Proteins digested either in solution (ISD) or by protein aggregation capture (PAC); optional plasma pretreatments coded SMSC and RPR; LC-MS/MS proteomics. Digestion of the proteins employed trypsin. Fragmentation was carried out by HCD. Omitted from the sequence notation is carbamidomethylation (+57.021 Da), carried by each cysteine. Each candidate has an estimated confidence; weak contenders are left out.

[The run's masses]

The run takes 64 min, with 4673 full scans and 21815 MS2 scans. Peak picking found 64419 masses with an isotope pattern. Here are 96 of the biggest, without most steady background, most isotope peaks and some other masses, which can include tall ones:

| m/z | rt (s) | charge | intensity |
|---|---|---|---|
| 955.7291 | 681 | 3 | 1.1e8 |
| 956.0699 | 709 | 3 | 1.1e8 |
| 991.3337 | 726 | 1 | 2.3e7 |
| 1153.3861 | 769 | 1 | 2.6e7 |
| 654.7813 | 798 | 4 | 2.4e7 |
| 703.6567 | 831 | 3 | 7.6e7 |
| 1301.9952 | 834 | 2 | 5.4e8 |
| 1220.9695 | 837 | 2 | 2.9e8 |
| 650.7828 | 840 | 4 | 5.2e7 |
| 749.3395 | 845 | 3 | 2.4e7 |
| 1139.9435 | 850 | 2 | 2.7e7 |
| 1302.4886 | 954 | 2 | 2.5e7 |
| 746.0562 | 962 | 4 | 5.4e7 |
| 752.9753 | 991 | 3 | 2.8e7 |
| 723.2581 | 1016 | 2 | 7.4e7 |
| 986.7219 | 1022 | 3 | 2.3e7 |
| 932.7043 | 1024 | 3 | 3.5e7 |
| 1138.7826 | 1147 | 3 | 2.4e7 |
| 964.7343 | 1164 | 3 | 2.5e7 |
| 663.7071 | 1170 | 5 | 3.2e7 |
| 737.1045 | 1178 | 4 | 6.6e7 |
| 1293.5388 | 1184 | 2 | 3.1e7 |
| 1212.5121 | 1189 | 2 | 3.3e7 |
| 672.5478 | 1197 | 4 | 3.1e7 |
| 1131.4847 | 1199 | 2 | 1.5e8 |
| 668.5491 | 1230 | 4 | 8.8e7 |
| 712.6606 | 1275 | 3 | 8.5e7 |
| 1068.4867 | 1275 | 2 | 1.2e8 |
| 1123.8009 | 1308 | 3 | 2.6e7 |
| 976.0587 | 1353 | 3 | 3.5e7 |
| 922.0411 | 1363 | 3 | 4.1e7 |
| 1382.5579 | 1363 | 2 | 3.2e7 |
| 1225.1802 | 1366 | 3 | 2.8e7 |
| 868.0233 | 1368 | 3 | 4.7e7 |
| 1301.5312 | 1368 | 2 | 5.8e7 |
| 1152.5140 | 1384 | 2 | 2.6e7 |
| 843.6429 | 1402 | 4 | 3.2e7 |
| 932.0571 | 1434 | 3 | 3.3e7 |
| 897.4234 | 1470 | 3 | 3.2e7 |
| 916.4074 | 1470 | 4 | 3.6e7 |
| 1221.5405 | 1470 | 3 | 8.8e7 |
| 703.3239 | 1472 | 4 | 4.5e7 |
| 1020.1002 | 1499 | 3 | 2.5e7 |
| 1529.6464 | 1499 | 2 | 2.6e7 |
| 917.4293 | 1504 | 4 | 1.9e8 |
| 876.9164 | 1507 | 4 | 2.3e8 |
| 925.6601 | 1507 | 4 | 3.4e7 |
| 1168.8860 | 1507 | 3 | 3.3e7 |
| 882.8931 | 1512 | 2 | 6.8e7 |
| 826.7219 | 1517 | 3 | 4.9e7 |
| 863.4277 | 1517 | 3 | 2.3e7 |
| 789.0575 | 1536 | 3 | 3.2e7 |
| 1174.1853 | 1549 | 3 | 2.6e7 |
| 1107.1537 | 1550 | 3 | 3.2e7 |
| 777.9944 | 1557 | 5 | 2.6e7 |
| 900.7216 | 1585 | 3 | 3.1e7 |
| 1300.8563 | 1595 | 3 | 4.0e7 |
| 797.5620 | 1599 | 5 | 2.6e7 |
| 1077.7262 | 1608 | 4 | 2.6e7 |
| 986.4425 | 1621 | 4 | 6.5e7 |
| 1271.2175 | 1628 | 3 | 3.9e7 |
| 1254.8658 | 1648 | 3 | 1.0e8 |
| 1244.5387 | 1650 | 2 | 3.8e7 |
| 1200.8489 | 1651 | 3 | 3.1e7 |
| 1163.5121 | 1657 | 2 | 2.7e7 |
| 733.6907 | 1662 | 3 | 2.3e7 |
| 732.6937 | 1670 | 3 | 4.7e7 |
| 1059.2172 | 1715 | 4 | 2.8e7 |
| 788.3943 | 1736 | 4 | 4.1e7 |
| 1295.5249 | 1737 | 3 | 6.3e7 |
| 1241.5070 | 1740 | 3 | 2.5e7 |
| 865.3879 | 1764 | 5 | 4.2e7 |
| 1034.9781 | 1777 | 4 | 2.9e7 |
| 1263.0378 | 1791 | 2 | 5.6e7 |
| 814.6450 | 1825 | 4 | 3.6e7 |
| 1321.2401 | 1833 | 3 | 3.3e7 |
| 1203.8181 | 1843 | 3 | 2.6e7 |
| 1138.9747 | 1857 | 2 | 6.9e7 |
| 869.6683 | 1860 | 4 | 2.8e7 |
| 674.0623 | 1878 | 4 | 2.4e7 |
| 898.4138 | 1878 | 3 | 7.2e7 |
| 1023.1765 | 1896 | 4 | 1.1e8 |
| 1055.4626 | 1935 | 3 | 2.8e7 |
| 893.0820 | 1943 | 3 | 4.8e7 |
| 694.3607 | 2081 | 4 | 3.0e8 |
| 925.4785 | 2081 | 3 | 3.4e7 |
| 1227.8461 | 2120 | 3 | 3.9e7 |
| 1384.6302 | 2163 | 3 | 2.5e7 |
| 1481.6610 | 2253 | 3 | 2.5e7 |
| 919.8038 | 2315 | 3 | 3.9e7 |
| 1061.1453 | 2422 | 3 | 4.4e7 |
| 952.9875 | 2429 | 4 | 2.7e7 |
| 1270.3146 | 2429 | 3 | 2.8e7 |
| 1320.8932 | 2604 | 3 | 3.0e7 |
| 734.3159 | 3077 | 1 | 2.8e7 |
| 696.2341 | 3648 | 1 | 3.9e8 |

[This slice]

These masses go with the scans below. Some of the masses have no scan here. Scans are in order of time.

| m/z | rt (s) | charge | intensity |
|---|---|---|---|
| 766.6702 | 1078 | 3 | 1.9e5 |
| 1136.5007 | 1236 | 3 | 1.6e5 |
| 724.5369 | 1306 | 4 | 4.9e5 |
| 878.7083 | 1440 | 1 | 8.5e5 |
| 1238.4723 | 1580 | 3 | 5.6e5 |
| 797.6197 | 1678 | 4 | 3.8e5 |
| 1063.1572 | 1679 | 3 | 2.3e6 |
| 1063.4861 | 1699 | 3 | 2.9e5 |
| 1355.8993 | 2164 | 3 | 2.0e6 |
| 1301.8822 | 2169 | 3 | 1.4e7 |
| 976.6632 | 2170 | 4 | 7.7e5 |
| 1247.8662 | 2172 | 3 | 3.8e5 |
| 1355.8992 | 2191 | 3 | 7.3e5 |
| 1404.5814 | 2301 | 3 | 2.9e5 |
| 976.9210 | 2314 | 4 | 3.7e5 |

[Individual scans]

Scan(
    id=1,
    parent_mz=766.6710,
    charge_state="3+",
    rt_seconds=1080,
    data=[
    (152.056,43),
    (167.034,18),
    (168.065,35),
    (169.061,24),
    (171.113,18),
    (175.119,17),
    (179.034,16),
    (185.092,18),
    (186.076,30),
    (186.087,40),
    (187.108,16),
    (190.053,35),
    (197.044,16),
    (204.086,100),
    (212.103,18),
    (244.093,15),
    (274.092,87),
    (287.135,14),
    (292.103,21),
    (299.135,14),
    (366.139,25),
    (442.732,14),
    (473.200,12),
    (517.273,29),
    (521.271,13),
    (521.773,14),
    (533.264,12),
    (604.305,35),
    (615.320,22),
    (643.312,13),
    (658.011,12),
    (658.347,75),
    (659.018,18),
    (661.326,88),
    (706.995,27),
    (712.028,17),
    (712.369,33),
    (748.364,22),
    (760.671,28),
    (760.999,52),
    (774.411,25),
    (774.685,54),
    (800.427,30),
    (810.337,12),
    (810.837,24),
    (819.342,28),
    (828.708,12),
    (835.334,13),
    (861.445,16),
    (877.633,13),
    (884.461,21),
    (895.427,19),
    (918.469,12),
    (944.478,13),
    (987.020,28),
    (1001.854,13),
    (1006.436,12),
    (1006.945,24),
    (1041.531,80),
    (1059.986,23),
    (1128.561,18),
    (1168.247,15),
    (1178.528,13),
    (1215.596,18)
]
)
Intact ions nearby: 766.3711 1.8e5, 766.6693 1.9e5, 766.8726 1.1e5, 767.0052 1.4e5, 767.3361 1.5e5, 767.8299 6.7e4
Likeliest peptide: GQTPNHN[Deamidated]QQDGDSGSLGSPSASR
Match confidence: 0.35
Next best: GQTPN[Deamidated]HNQQDGDSGSLGSPSASR 0.30; GQTPNHNQQ[Deamidated]DGDSGSLGSPSASR 0.05
The doubt is over which residue is modified.
Fragment annotation, taking the likeliest candidate: 169.061 is b2-NH3+ | 175.119 is y1+ | 186.087 is b2+ | 287.135 is b3+ | 517.273 is y5+ | 604.305 is y6+ | 643.312 is y7-H2O+ | 661.326 is y7+ | 760.671 is prec-H2O+++ | 760.999 is prec-NH3+++ | 774.411 is y8+ | 810.337 is b16-H2O++ | 810.837 is b16-NH3++ | 819.342 is b16++ | 861.445 is y9+ | 918.469 is y10+ | 1006.436 is b9+

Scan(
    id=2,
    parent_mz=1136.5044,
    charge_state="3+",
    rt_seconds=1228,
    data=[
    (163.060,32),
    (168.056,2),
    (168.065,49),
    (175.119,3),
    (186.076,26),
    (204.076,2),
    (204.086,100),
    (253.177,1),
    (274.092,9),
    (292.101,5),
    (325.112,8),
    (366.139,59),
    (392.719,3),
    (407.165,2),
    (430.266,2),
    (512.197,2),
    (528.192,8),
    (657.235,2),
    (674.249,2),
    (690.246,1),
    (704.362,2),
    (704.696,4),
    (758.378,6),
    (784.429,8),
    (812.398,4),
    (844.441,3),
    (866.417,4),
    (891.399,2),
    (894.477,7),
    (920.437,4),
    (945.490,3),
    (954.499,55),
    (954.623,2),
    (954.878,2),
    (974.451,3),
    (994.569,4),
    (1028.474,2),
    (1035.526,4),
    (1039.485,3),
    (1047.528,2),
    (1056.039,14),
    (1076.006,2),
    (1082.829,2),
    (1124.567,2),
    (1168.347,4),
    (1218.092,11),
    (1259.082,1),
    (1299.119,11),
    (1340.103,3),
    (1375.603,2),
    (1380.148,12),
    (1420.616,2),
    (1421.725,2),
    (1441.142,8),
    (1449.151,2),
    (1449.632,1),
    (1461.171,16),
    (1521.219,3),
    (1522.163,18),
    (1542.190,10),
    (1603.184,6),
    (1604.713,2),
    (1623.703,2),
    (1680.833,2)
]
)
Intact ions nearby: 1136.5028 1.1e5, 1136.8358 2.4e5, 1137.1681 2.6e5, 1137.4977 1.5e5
Likeliest peptide: RPNQSQPLPPSSLQR, glycosylated (about 1703 Da of glycan, composition uncertain)
Match confidence: 0.90
Fragment annotation: 168.065 is HexNAc-2H2O oxonium | 175.119 is y1+ | 186.076 is HexNAc-H2O oxonium | 204.086 is HexNAc oxonium | 366.139 is HexHexNAc oxonium | 392.719 is y7++ | 528.192 is Hex2HexNAc oxonium | 704.362 is Y2+++ | 704.696 is Y2+++ M+1 | 758.378 is Y3+++ | 784.429 is y7+ | 812.398 is Y4+++ | 866.417 is Y5+++ | 954.499 is Y1++ | 994.569 is y9+ | 1056.039 is Y2++ | 1218.092 is Y4++ | 1299.119 is Y5++

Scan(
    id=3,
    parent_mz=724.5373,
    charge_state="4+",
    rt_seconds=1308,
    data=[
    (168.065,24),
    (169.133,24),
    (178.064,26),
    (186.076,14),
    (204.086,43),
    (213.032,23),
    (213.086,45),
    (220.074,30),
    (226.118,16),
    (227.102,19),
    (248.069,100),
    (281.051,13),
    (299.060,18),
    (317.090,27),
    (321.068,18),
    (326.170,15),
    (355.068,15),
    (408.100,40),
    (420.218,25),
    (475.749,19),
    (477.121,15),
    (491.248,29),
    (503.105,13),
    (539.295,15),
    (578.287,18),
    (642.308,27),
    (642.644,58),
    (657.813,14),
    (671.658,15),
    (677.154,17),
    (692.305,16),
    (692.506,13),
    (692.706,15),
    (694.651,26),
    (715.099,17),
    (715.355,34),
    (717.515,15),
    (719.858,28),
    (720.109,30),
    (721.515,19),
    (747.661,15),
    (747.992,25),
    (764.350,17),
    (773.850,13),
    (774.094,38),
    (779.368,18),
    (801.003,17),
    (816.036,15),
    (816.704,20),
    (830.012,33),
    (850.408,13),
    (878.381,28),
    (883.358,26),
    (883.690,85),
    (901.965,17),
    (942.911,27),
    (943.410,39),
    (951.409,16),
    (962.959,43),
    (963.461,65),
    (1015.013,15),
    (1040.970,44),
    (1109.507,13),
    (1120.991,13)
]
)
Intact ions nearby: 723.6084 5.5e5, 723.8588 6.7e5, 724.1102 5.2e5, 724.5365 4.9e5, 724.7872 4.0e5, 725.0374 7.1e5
Likeliest peptide: SCCSCCPVGCAKCAQGCICKGASEK
Match confidence: 0.90
Fragment annotation: 220.074 is a2+ | 248.069 is b2+ | 408.100 is b3+ | 477.121 is b4-H2O+ | 491.248 is y5+ | 747.661 is y20+++ | 747.992 is y20+++ M+1 | 779.368 is y7+ | 801.003 is y21+++ | 830.012 is y22+++ | 883.358 is y23+++ | 942.911 is y17++ | 943.410 is y17++ M+1 | 1040.970 is y19++ | 1109.507 is y10+ | 1120.991 is y20++

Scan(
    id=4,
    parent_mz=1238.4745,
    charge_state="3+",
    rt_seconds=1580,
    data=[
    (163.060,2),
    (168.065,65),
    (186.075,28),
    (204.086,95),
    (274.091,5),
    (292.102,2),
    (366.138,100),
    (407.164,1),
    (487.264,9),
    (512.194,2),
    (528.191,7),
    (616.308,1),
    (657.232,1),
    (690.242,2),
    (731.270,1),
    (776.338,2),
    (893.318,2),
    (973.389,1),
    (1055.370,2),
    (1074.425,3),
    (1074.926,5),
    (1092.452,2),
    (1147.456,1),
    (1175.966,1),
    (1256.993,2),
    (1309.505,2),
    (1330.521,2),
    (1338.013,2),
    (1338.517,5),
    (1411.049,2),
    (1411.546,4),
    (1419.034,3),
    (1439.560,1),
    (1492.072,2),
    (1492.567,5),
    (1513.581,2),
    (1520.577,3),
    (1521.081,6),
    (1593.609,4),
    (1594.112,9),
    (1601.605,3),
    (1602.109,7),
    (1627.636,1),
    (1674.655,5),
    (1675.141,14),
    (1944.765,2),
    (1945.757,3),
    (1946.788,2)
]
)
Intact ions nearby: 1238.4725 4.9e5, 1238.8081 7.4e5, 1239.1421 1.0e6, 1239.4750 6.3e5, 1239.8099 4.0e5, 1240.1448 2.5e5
Likeliest peptide: GNFSTEGCGCVCEPGWK plus an N-glycan near 1769 Da; its composition is open
Match confidence: 0.90
Fragment annotation: 168.065 is HexNAc-2H2O oxonium | 186.075 is HexNAc-H2O oxonium | 204.086 is HexNAc oxonium | 366.138 is HexHexNAc oxonium | 487.264 is y4+ | 512.194 is HexHexNAcFuc oxonium | 528.191 is Hex2HexNAc oxonium | 616.308 is y5+ | 776.338 is y6+ | 1074.425 is Y1++ | 1074.926 is Y1++ M+1 | 1092.452 is y9+ | 1147.456 is Y1+Fuc++ | 1175.966 is Y2++ | 1256.993 is Y3++ | 1309.505 is y11+ | 1338.013 is Y4++ | 1338.517 is Y4++ M+1 | 1419.034 is Y5++ | 1944.765 is Y0+ | 1945.757 is Y0+ M+1

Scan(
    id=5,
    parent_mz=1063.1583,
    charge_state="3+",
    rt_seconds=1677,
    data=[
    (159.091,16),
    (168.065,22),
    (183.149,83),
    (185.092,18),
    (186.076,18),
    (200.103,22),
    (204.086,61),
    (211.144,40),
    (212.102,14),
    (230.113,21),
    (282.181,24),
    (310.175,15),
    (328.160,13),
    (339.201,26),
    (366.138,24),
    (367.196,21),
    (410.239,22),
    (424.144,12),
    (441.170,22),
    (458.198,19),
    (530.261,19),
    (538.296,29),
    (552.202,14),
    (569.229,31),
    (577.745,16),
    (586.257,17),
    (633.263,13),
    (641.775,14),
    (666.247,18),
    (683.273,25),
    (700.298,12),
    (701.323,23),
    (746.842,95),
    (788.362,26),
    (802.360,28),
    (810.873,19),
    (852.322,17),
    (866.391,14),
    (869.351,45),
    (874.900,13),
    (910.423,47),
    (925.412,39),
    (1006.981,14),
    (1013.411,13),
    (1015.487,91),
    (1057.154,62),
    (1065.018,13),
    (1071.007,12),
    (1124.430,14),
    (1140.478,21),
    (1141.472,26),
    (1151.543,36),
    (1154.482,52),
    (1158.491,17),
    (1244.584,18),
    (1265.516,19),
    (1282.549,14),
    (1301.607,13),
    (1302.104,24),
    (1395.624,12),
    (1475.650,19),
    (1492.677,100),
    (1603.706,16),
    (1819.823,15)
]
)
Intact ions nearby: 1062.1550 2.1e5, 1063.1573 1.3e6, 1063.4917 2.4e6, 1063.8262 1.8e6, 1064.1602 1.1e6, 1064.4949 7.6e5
Likeliest peptide: QTNNQNWGSQPIAQQPLQGGDHSGNYGYK
Match confidence: 0.99
Fragment annotation: 159.091 is immonium W | 183.149 is PI-CO internal | 200.103 is AQ internal | 211.144 is PI internal | 212.102 is b2-H2O+ | 230.113 is b2+ | 282.181 is PIA internal | 310.175 is y2+ | 328.160 is AQQ internal | 339.201 is QPI internal | 367.196 is y3+ | 410.239 is QPIA internal | 441.170 is b4-NH3+ | 458.198 is b4+ | 530.261 is y4+ | 538.296 is PIAQQ internal | 569.229 is b5-NH3+ | 577.745 is y11++ | 586.257 is b5+ | 633.263 is y12-NH3++ | 641.775 is y12++ | 683.273 is b6-NH3+ | 700.298 is b6+ | 701.323 is y6+ | 746.842 is y14++ | 788.362 is y7+ | 802.360 is y15-NH3++ | 810.873 is y15++ | 866.391 is y16-NH3++ | 869.351 is b7-NH3+ | 874.900 is y16++ | 910.423 is y17++ | 925.412 is y8+ | 1006.981 is y19-NH3++ | 1013.411 is b9-NH3+ | 1015.487 is y19++ | 1057.154 is prec-H2O+++ | 1071.007 is y20-NH3++ | 1140.478 is b10-H2O+ | 1141.472 is b10-NH3+ | 1151.543 is y22++ | 1154.482 is y11+ | 1158.491 is b10+ | 1244.584 is y23++ | 1265.516 is y12-NH3+ | 1282.549 is y12+ | 1301.607 is y24++ | 1302.104 is y24++ M+1 | 1395.624 is y13+ | 1475.650 is y14-NH3+ | 1492.677 is y14+ | 1603.706 is y15-NH3+ | 1819.823 is y17+

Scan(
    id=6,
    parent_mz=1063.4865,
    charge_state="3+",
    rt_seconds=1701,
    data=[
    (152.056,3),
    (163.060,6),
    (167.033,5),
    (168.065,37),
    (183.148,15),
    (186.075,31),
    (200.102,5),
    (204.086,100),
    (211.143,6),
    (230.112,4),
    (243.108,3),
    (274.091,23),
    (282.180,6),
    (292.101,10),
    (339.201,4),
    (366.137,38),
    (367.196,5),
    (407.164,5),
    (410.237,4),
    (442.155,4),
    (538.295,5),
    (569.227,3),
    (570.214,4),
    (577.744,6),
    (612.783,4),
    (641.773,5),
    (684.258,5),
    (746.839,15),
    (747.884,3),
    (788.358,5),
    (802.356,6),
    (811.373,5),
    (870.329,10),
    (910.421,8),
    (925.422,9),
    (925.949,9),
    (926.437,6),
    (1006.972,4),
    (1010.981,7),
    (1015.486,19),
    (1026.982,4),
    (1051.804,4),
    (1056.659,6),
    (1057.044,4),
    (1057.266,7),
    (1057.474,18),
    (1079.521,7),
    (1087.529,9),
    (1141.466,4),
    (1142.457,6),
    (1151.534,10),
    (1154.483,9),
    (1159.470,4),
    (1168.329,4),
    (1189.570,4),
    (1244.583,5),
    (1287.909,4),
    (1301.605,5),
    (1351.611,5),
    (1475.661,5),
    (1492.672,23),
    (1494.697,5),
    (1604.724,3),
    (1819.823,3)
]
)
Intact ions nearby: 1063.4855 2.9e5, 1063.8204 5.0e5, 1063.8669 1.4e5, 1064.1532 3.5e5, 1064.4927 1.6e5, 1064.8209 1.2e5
Relative to scan 5, this peptide measures about 0.98 Da heavier. The peaks in common include scan 5's y12++, y14+, y14++, y17+, y17++, y19++, y22++ and y24++. Shifted by that mass: scan 5's b10+ to 1159.470.
Likeliest peptide: QTN[Deamidated]NQNWGSQPIAQQPLQGGDHSGNYGYK
Match confidence: 0.55
Next best: QTNN[Deamidated]QNWGSQPIAQQPLQGGDHSGNYGYK 0.35
The doubt is over which residue is modified.
Fragment annotation, taking the likeliest candidate: 230.112 is b2+ | 243.108 is QGG internal | 282.180 is PIA internal | 339.201 is QPI internal | 367.196 is y3+ | 410.237 is QPIA internal | 442.155 is b4-NH3+ | 538.295 is PIAQQ internal | 569.227 is b5-H2O+ | 570.214 is b5-NH3+ | 577.744 is y11++ | 641.773 is y12++ | 684.258 is b6-NH3+ | 746.839 is y14++ | 788.358 is y7+ | 802.356 is y15-NH3++ | 870.329 is b7-NH3+ | 910.421 is y17++ | 925.422 is y8+ | 1006.972 is y19-NH3++ | 1015.486 is y19++ | 1057.474 is prec-H2O+++ | 1079.521 is y20++ | 1141.466 is b10-H2O+ | 1142.457 is b10-NH3+ | 1151.534 is y22++ | 1154.483 is y11+ | 1159.470 is b10+ | 1301.605 is y24++ | 1351.611 is b12-H2O+ | 1475.661 is y14-NH3+ | 1492.672 is y14+ | 1819.823 is y17+

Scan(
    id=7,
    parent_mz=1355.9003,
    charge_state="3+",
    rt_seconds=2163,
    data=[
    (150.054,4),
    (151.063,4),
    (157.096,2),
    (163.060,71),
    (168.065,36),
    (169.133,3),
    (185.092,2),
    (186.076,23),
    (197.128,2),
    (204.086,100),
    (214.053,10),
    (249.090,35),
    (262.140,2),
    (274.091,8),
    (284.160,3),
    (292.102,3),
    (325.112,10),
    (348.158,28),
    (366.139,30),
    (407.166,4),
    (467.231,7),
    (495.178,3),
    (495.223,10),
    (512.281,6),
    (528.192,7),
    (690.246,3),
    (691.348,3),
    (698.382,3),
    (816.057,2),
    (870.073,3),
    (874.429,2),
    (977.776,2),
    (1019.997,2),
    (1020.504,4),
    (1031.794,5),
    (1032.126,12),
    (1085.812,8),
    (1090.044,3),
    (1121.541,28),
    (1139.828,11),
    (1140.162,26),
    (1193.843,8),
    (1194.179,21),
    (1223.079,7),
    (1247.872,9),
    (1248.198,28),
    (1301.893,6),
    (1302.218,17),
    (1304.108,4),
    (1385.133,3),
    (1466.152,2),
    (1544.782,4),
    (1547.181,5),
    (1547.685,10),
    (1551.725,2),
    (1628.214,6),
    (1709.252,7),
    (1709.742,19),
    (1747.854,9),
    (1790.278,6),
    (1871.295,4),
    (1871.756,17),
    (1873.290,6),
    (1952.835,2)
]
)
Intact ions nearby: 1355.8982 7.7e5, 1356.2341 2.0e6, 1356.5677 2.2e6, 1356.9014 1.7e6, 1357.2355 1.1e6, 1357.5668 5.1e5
Likeliest peptide: TM[Oxidation]VFPVMYLNESVHIDK with an N-glycan of about 2027 Da, composition not settled
Match confidence: 0.90
Fragment annotation: 168.065 is HexNAc-2H2O oxonium | 169.133 is PV-CO internal | 185.092 is b2-CH4SO+ | 186.076 is HexNAc-H2O oxonium | 197.128 is PV internal | 204.086 is HexNAc oxonium | 249.090 is b2+ | 262.140 is y2+ | 284.160 is b3-CH4SO+ | 348.158 is b3+ | 366.139 is HexHexNAc oxonium | 467.231 is a4+ | 495.223 is b4+ | 512.281 is y4+ | 528.192 is Hex2HexNAc oxonium | 691.348 is b6+ | 698.382 is y6+ | 977.776 is Y5+++ | 1019.997 is Y0++ | 1020.504 is Y0++ M+1 | 1121.541 is Y1++ | 1223.079 is Y2++ | 1304.108 is Y3++ | 1385.133 is Y4++ | 1466.152 is Y5++ | 1544.782 is y13+

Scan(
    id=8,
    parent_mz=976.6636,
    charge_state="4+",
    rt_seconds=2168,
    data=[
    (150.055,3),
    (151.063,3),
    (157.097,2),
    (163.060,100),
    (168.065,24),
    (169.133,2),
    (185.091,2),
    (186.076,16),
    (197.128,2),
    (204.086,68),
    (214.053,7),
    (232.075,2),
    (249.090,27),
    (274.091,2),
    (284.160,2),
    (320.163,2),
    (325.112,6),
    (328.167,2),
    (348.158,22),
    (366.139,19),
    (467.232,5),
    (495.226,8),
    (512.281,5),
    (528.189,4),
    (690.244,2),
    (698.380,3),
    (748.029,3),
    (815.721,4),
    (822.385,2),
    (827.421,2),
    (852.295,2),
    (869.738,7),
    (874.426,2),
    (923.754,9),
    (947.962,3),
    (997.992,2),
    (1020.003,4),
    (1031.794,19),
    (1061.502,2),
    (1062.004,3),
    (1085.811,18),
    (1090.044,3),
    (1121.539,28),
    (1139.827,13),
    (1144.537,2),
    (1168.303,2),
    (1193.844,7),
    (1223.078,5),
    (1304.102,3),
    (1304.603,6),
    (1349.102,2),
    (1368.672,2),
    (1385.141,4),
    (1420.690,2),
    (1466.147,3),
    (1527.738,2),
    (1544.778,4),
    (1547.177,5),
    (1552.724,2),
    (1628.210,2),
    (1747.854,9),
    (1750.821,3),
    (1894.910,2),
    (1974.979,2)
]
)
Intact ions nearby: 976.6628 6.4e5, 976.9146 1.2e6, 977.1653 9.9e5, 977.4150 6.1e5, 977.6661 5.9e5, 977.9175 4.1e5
Likeliest peptide: TM[Oxidation]VFPVMYLNESVHIDK carrying about 1865 Da of N-glycan of unsettled composition
Match confidence: 0.90
Fragment annotation: 168.065 is HexNAc-2H2O oxonium | 169.133 is PV-CO internal | 185.091 is b2-CH4SO+ | 186.076 is HexNAc-H2O oxonium | 197.128 is PV internal | 204.086 is HexNAc oxonium | 249.090 is b2+ | 284.160 is b3-CH4SO+ | 320.163 is a3+ | 328.167 is PVM internal | 348.158 is b3+ | 366.139 is HexHexNAc oxonium | 467.232 is a4+ | 495.226 is b4+ | 512.281 is y4+ | 528.189 is Hex2HexNAc oxonium | 698.380 is y6+ | 748.029 is Y1+++ | 815.721 is Y2+++ | 822.385 is b7+ | 827.421 is y7+ | 869.738 is Y3+++ | 923.754 is Y4+++ | 1020.003 is Y0++ | 1121.539 is Y1++ | 1223.078 is Y2++ | 1304.102 is Y3++ | 1304.603 is Y3++ M+1 | 1385.141 is Y4++ | 1466.147 is Y5++ | 1544.778 is y13+

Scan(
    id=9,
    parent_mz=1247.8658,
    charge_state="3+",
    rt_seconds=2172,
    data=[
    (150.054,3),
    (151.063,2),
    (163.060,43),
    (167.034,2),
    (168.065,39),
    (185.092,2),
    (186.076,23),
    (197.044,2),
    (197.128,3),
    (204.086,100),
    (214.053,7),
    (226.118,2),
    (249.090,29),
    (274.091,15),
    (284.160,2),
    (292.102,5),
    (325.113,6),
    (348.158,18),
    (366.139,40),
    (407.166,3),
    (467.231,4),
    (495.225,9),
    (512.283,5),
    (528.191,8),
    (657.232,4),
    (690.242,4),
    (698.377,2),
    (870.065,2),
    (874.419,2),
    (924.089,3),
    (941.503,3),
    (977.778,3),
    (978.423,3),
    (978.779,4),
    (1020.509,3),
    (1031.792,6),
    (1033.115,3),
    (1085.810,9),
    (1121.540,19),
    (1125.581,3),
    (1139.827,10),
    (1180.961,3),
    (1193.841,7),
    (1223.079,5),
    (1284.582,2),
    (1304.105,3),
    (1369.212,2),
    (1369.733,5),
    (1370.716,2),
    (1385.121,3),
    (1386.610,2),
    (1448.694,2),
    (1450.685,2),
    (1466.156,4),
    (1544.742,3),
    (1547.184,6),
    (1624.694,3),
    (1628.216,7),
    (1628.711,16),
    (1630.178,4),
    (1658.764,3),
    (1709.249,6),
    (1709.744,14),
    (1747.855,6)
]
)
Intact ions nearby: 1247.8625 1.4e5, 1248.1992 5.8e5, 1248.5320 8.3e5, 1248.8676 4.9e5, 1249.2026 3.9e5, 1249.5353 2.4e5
Likeliest peptide: TM[Oxidation]VFPVMYLNESVHIDK, glycosylated (about 1703 Da of glycan, composition uncertain)
Match confidence: 0.90
Fragment annotation: 168.065 is HexNAc-2H2O oxonium | 185.092 is b2-CH4SO+ | 186.076 is HexNAc-H2O oxonium | 197.128 is PV internal | 204.086 is HexNAc oxonium | 249.090 is b2+ | 284.160 is b3-CH4SO+ | 348.158 is b3+ | 366.139 is HexHexNAc oxonium | 467.231 is a4+ | 495.225 is b4+ | 512.283 is y4+ | 528.191 is Hex2HexNAc oxonium | 698.377 is y6+ | 977.778 is Y5+++ | 1121.540 is Y1++ | 1223.079 is Y2++ | 1304.105 is Y3++ | 1385.121 is Y4++ | 1466.156 is Y5++

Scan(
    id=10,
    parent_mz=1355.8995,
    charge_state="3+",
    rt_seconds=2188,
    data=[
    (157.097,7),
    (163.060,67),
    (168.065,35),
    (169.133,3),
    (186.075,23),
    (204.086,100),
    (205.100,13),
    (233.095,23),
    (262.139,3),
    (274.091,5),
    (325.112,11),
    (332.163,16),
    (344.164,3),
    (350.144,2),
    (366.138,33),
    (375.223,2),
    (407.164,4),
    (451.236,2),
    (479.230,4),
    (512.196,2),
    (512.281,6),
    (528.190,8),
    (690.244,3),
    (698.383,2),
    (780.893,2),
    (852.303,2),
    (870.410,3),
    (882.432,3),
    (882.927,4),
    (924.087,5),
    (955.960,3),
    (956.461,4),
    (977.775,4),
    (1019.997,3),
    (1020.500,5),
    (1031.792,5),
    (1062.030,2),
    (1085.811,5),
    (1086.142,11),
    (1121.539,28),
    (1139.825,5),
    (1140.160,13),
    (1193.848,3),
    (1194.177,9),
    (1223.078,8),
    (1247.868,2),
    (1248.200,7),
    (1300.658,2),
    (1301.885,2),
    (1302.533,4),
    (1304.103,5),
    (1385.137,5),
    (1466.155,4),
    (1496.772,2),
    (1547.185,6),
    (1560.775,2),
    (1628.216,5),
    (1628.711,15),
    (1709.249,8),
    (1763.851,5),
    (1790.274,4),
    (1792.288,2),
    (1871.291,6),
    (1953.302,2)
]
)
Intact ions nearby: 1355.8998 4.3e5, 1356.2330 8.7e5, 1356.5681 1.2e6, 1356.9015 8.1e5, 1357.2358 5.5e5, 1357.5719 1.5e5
Likeliest peptide: TMVFPVM[Oxidation]YLNESVHIDK carrying about 2027 Da of N-glycan of unsettled composition
Match confidence: 0.90
Fragment annotation: 168.065 is HexNAc-2H2O oxonium | 186.075 is HexNAc-H2O oxonium | 204.086 is HexNAc oxonium | 205.100 is a2+ | 233.095 is b2+ | 262.139 is y2+ | 332.163 is b3+ | 344.164 is PVM[Oxidation] internal | 366.138 is HexHexNAc oxonium | 375.223 is y3+ | 451.236 is a4+ | 479.230 is b4+ | 512.281 is y4+ | 528.190 is Hex2HexNAc oxonium | 698.383 is y6+ | 780.893 is y13++ | 977.775 is Y5+++ | 1019.997 is Y0++ | 1020.500 is Y0++ M+1 | 1121.539 is Y1++ | 1223.078 is Y2++ | 1300.658 is y11-CH4SO+ | 1304.103 is Y3++ | 1385.137 is Y4++ | 1466.155 is Y5++ | 1496.772 is y13-CH4SO+ | 1560.775 is y13+

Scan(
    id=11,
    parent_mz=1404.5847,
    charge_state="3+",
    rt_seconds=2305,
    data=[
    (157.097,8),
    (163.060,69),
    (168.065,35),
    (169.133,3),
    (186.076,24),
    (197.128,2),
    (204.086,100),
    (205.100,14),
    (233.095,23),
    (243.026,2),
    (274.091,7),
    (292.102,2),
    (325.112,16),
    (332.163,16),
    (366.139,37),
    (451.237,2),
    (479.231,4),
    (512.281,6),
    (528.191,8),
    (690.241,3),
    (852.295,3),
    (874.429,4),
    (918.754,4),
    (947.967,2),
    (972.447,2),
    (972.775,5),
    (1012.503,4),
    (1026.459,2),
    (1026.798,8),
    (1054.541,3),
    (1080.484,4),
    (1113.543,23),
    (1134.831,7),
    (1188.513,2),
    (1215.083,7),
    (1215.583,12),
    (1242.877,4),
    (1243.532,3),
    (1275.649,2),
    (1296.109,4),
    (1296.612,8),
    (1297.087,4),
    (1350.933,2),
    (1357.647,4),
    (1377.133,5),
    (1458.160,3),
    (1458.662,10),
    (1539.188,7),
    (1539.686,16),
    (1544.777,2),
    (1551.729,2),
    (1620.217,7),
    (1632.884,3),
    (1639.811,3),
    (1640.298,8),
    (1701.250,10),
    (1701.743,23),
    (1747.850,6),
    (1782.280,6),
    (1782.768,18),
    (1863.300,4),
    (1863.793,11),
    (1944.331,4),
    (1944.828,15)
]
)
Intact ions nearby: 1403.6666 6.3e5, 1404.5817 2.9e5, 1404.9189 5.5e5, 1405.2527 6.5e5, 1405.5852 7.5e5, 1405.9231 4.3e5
Likeliest peptide: TMVFPVMYLNESVHIDK carrying about 2189 Da of N-glycan of unsettled composition
Match confidence: 0.90
Fragment annotation: 168.065 is HexNAc-2H2O oxonium | 169.133 is PV-CO internal | 186.076 is HexNAc-H2O oxonium | 197.128 is PV internal | 204.086 is HexNAc oxonium | 205.100 is a2+ | 233.095 is b2+ | 332.163 is b3+ | 366.139 is HexHexNAc oxonium | 451.237 is a4+ | 479.231 is b4+ | 512.281 is y4+ | 528.191 is Hex2HexNAc oxonium | 972.447 is Y5+++ | 972.775 is Y5+++ M+1 | 1054.541 is y9+ | 1113.543 is Y1++ | 1215.083 is Y2++ | 1215.583 is Y2++ M+1 | 1296.109 is Y3++ | 1296.612 is Y3++ M+1 | 1377.133 is Y4++ | 1458.160 is Y5++ | 1458.662 is Y5++ M+1 | 1544.777 is y13+

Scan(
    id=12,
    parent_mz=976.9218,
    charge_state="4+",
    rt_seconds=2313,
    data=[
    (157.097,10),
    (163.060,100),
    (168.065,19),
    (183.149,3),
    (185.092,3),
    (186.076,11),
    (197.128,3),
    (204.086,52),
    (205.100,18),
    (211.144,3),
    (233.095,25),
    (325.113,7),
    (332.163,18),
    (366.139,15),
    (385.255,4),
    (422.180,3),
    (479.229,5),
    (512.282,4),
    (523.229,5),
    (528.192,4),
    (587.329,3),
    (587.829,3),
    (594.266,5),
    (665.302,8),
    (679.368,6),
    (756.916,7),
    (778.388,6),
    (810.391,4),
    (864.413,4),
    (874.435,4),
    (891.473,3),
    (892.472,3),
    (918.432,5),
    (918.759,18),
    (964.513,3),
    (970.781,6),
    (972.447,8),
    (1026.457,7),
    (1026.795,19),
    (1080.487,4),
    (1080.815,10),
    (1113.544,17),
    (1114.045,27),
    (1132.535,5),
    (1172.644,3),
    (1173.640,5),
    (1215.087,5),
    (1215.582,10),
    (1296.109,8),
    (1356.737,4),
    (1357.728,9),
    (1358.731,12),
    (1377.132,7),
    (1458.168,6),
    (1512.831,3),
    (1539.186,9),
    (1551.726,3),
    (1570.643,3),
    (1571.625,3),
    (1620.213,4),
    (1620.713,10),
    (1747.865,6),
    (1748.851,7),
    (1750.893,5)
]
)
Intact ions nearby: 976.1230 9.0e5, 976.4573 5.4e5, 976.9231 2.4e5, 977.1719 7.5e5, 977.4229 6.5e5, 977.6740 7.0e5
Likeliest peptide: TMVFPVMYLNESVHIDK plus an N-glycan near 1882 Da; its composition is open
Match confidence: 0.90
Fragment annotation: 168.065 is HexNAc-2H2O oxonium | 186.076 is HexNAc-H2O oxonium | 204.086 is HexNAc oxonium | 205.100 is a2+ | 233.095 is b2+ | 332.163 is b3+ | 366.139 is HexHexNAc oxonium | 479.229 is b4+ | 512.282 is y4+ | 528.192 is Hex2HexNAc oxonium | 810.391 is y7-NH3+ | 864.413 is Y3+++ | 918.432 is Y4+++ | 972.447 is Y5+++ | 1113.544 is Y1++ | 1114.045 is Y1++ M+1 | 1215.087 is Y2++ | 1215.582 is Y2++ M+1 | 1296.109 is Y3++ | 1377.132 is Y4++ | 1458.168 is Y5++

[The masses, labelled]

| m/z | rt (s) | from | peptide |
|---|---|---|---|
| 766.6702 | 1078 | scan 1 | GQTPNHN[Deamidated]QQDGDSGSLGSPSASR (only a guess) |
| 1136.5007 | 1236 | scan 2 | RPNQSQPLPPSSLQR plus an N-glycan near 1703 Da; its composition is open |
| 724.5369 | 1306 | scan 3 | SCCSCCPVGCAKCAQGCICKGASEK |
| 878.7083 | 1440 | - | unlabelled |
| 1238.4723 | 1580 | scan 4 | GNFSTEGCGCVCEPGWK plus an N-glycan near 1769 Da; its composition is open |
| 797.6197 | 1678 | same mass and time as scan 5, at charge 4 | QTNNQNWGSQPIAQQPLQGGDHSGNYGYK |
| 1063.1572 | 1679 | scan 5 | QTNNQNWGSQPIAQQPLQGGDHSGNYGYK |
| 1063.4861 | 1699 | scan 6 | QTN[Deamidated]NQNWGSQPIAQQPLQGGDHSGNYGYK (site uncertain) |
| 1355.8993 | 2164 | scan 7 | TM[Oxidation]VFPVMYLNESVHIDK with an N-glycan of about 2027 Da, composition not settled |
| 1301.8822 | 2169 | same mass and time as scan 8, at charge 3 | TM[Oxidation]VFPVMYLNESVHIDK plus an N-glycan near 1865 Da; its composition is open |
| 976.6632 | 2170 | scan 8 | TM[Oxidation]VFPVMYLNESVHIDK carrying about 1865 Da of N-glycan of unsettled composition |
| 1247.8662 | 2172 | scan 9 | TM[Oxidation]VFPVMYLNESVHIDK, glycosylated (about 1703 Da of glycan, composition uncertain) |
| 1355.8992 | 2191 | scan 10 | TMVFPVM[Oxidation]YLNESVHIDK with an N-glycan of about 2027 Da, composition not settled |
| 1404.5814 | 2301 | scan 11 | TMVFPVMYLNESVHIDK with an N-glycan of about 2189 Da, composition not settled |
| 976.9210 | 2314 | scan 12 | TMVFPVMYLNESVHIDK with an N-glycan of about 1882 Da, composition not settled |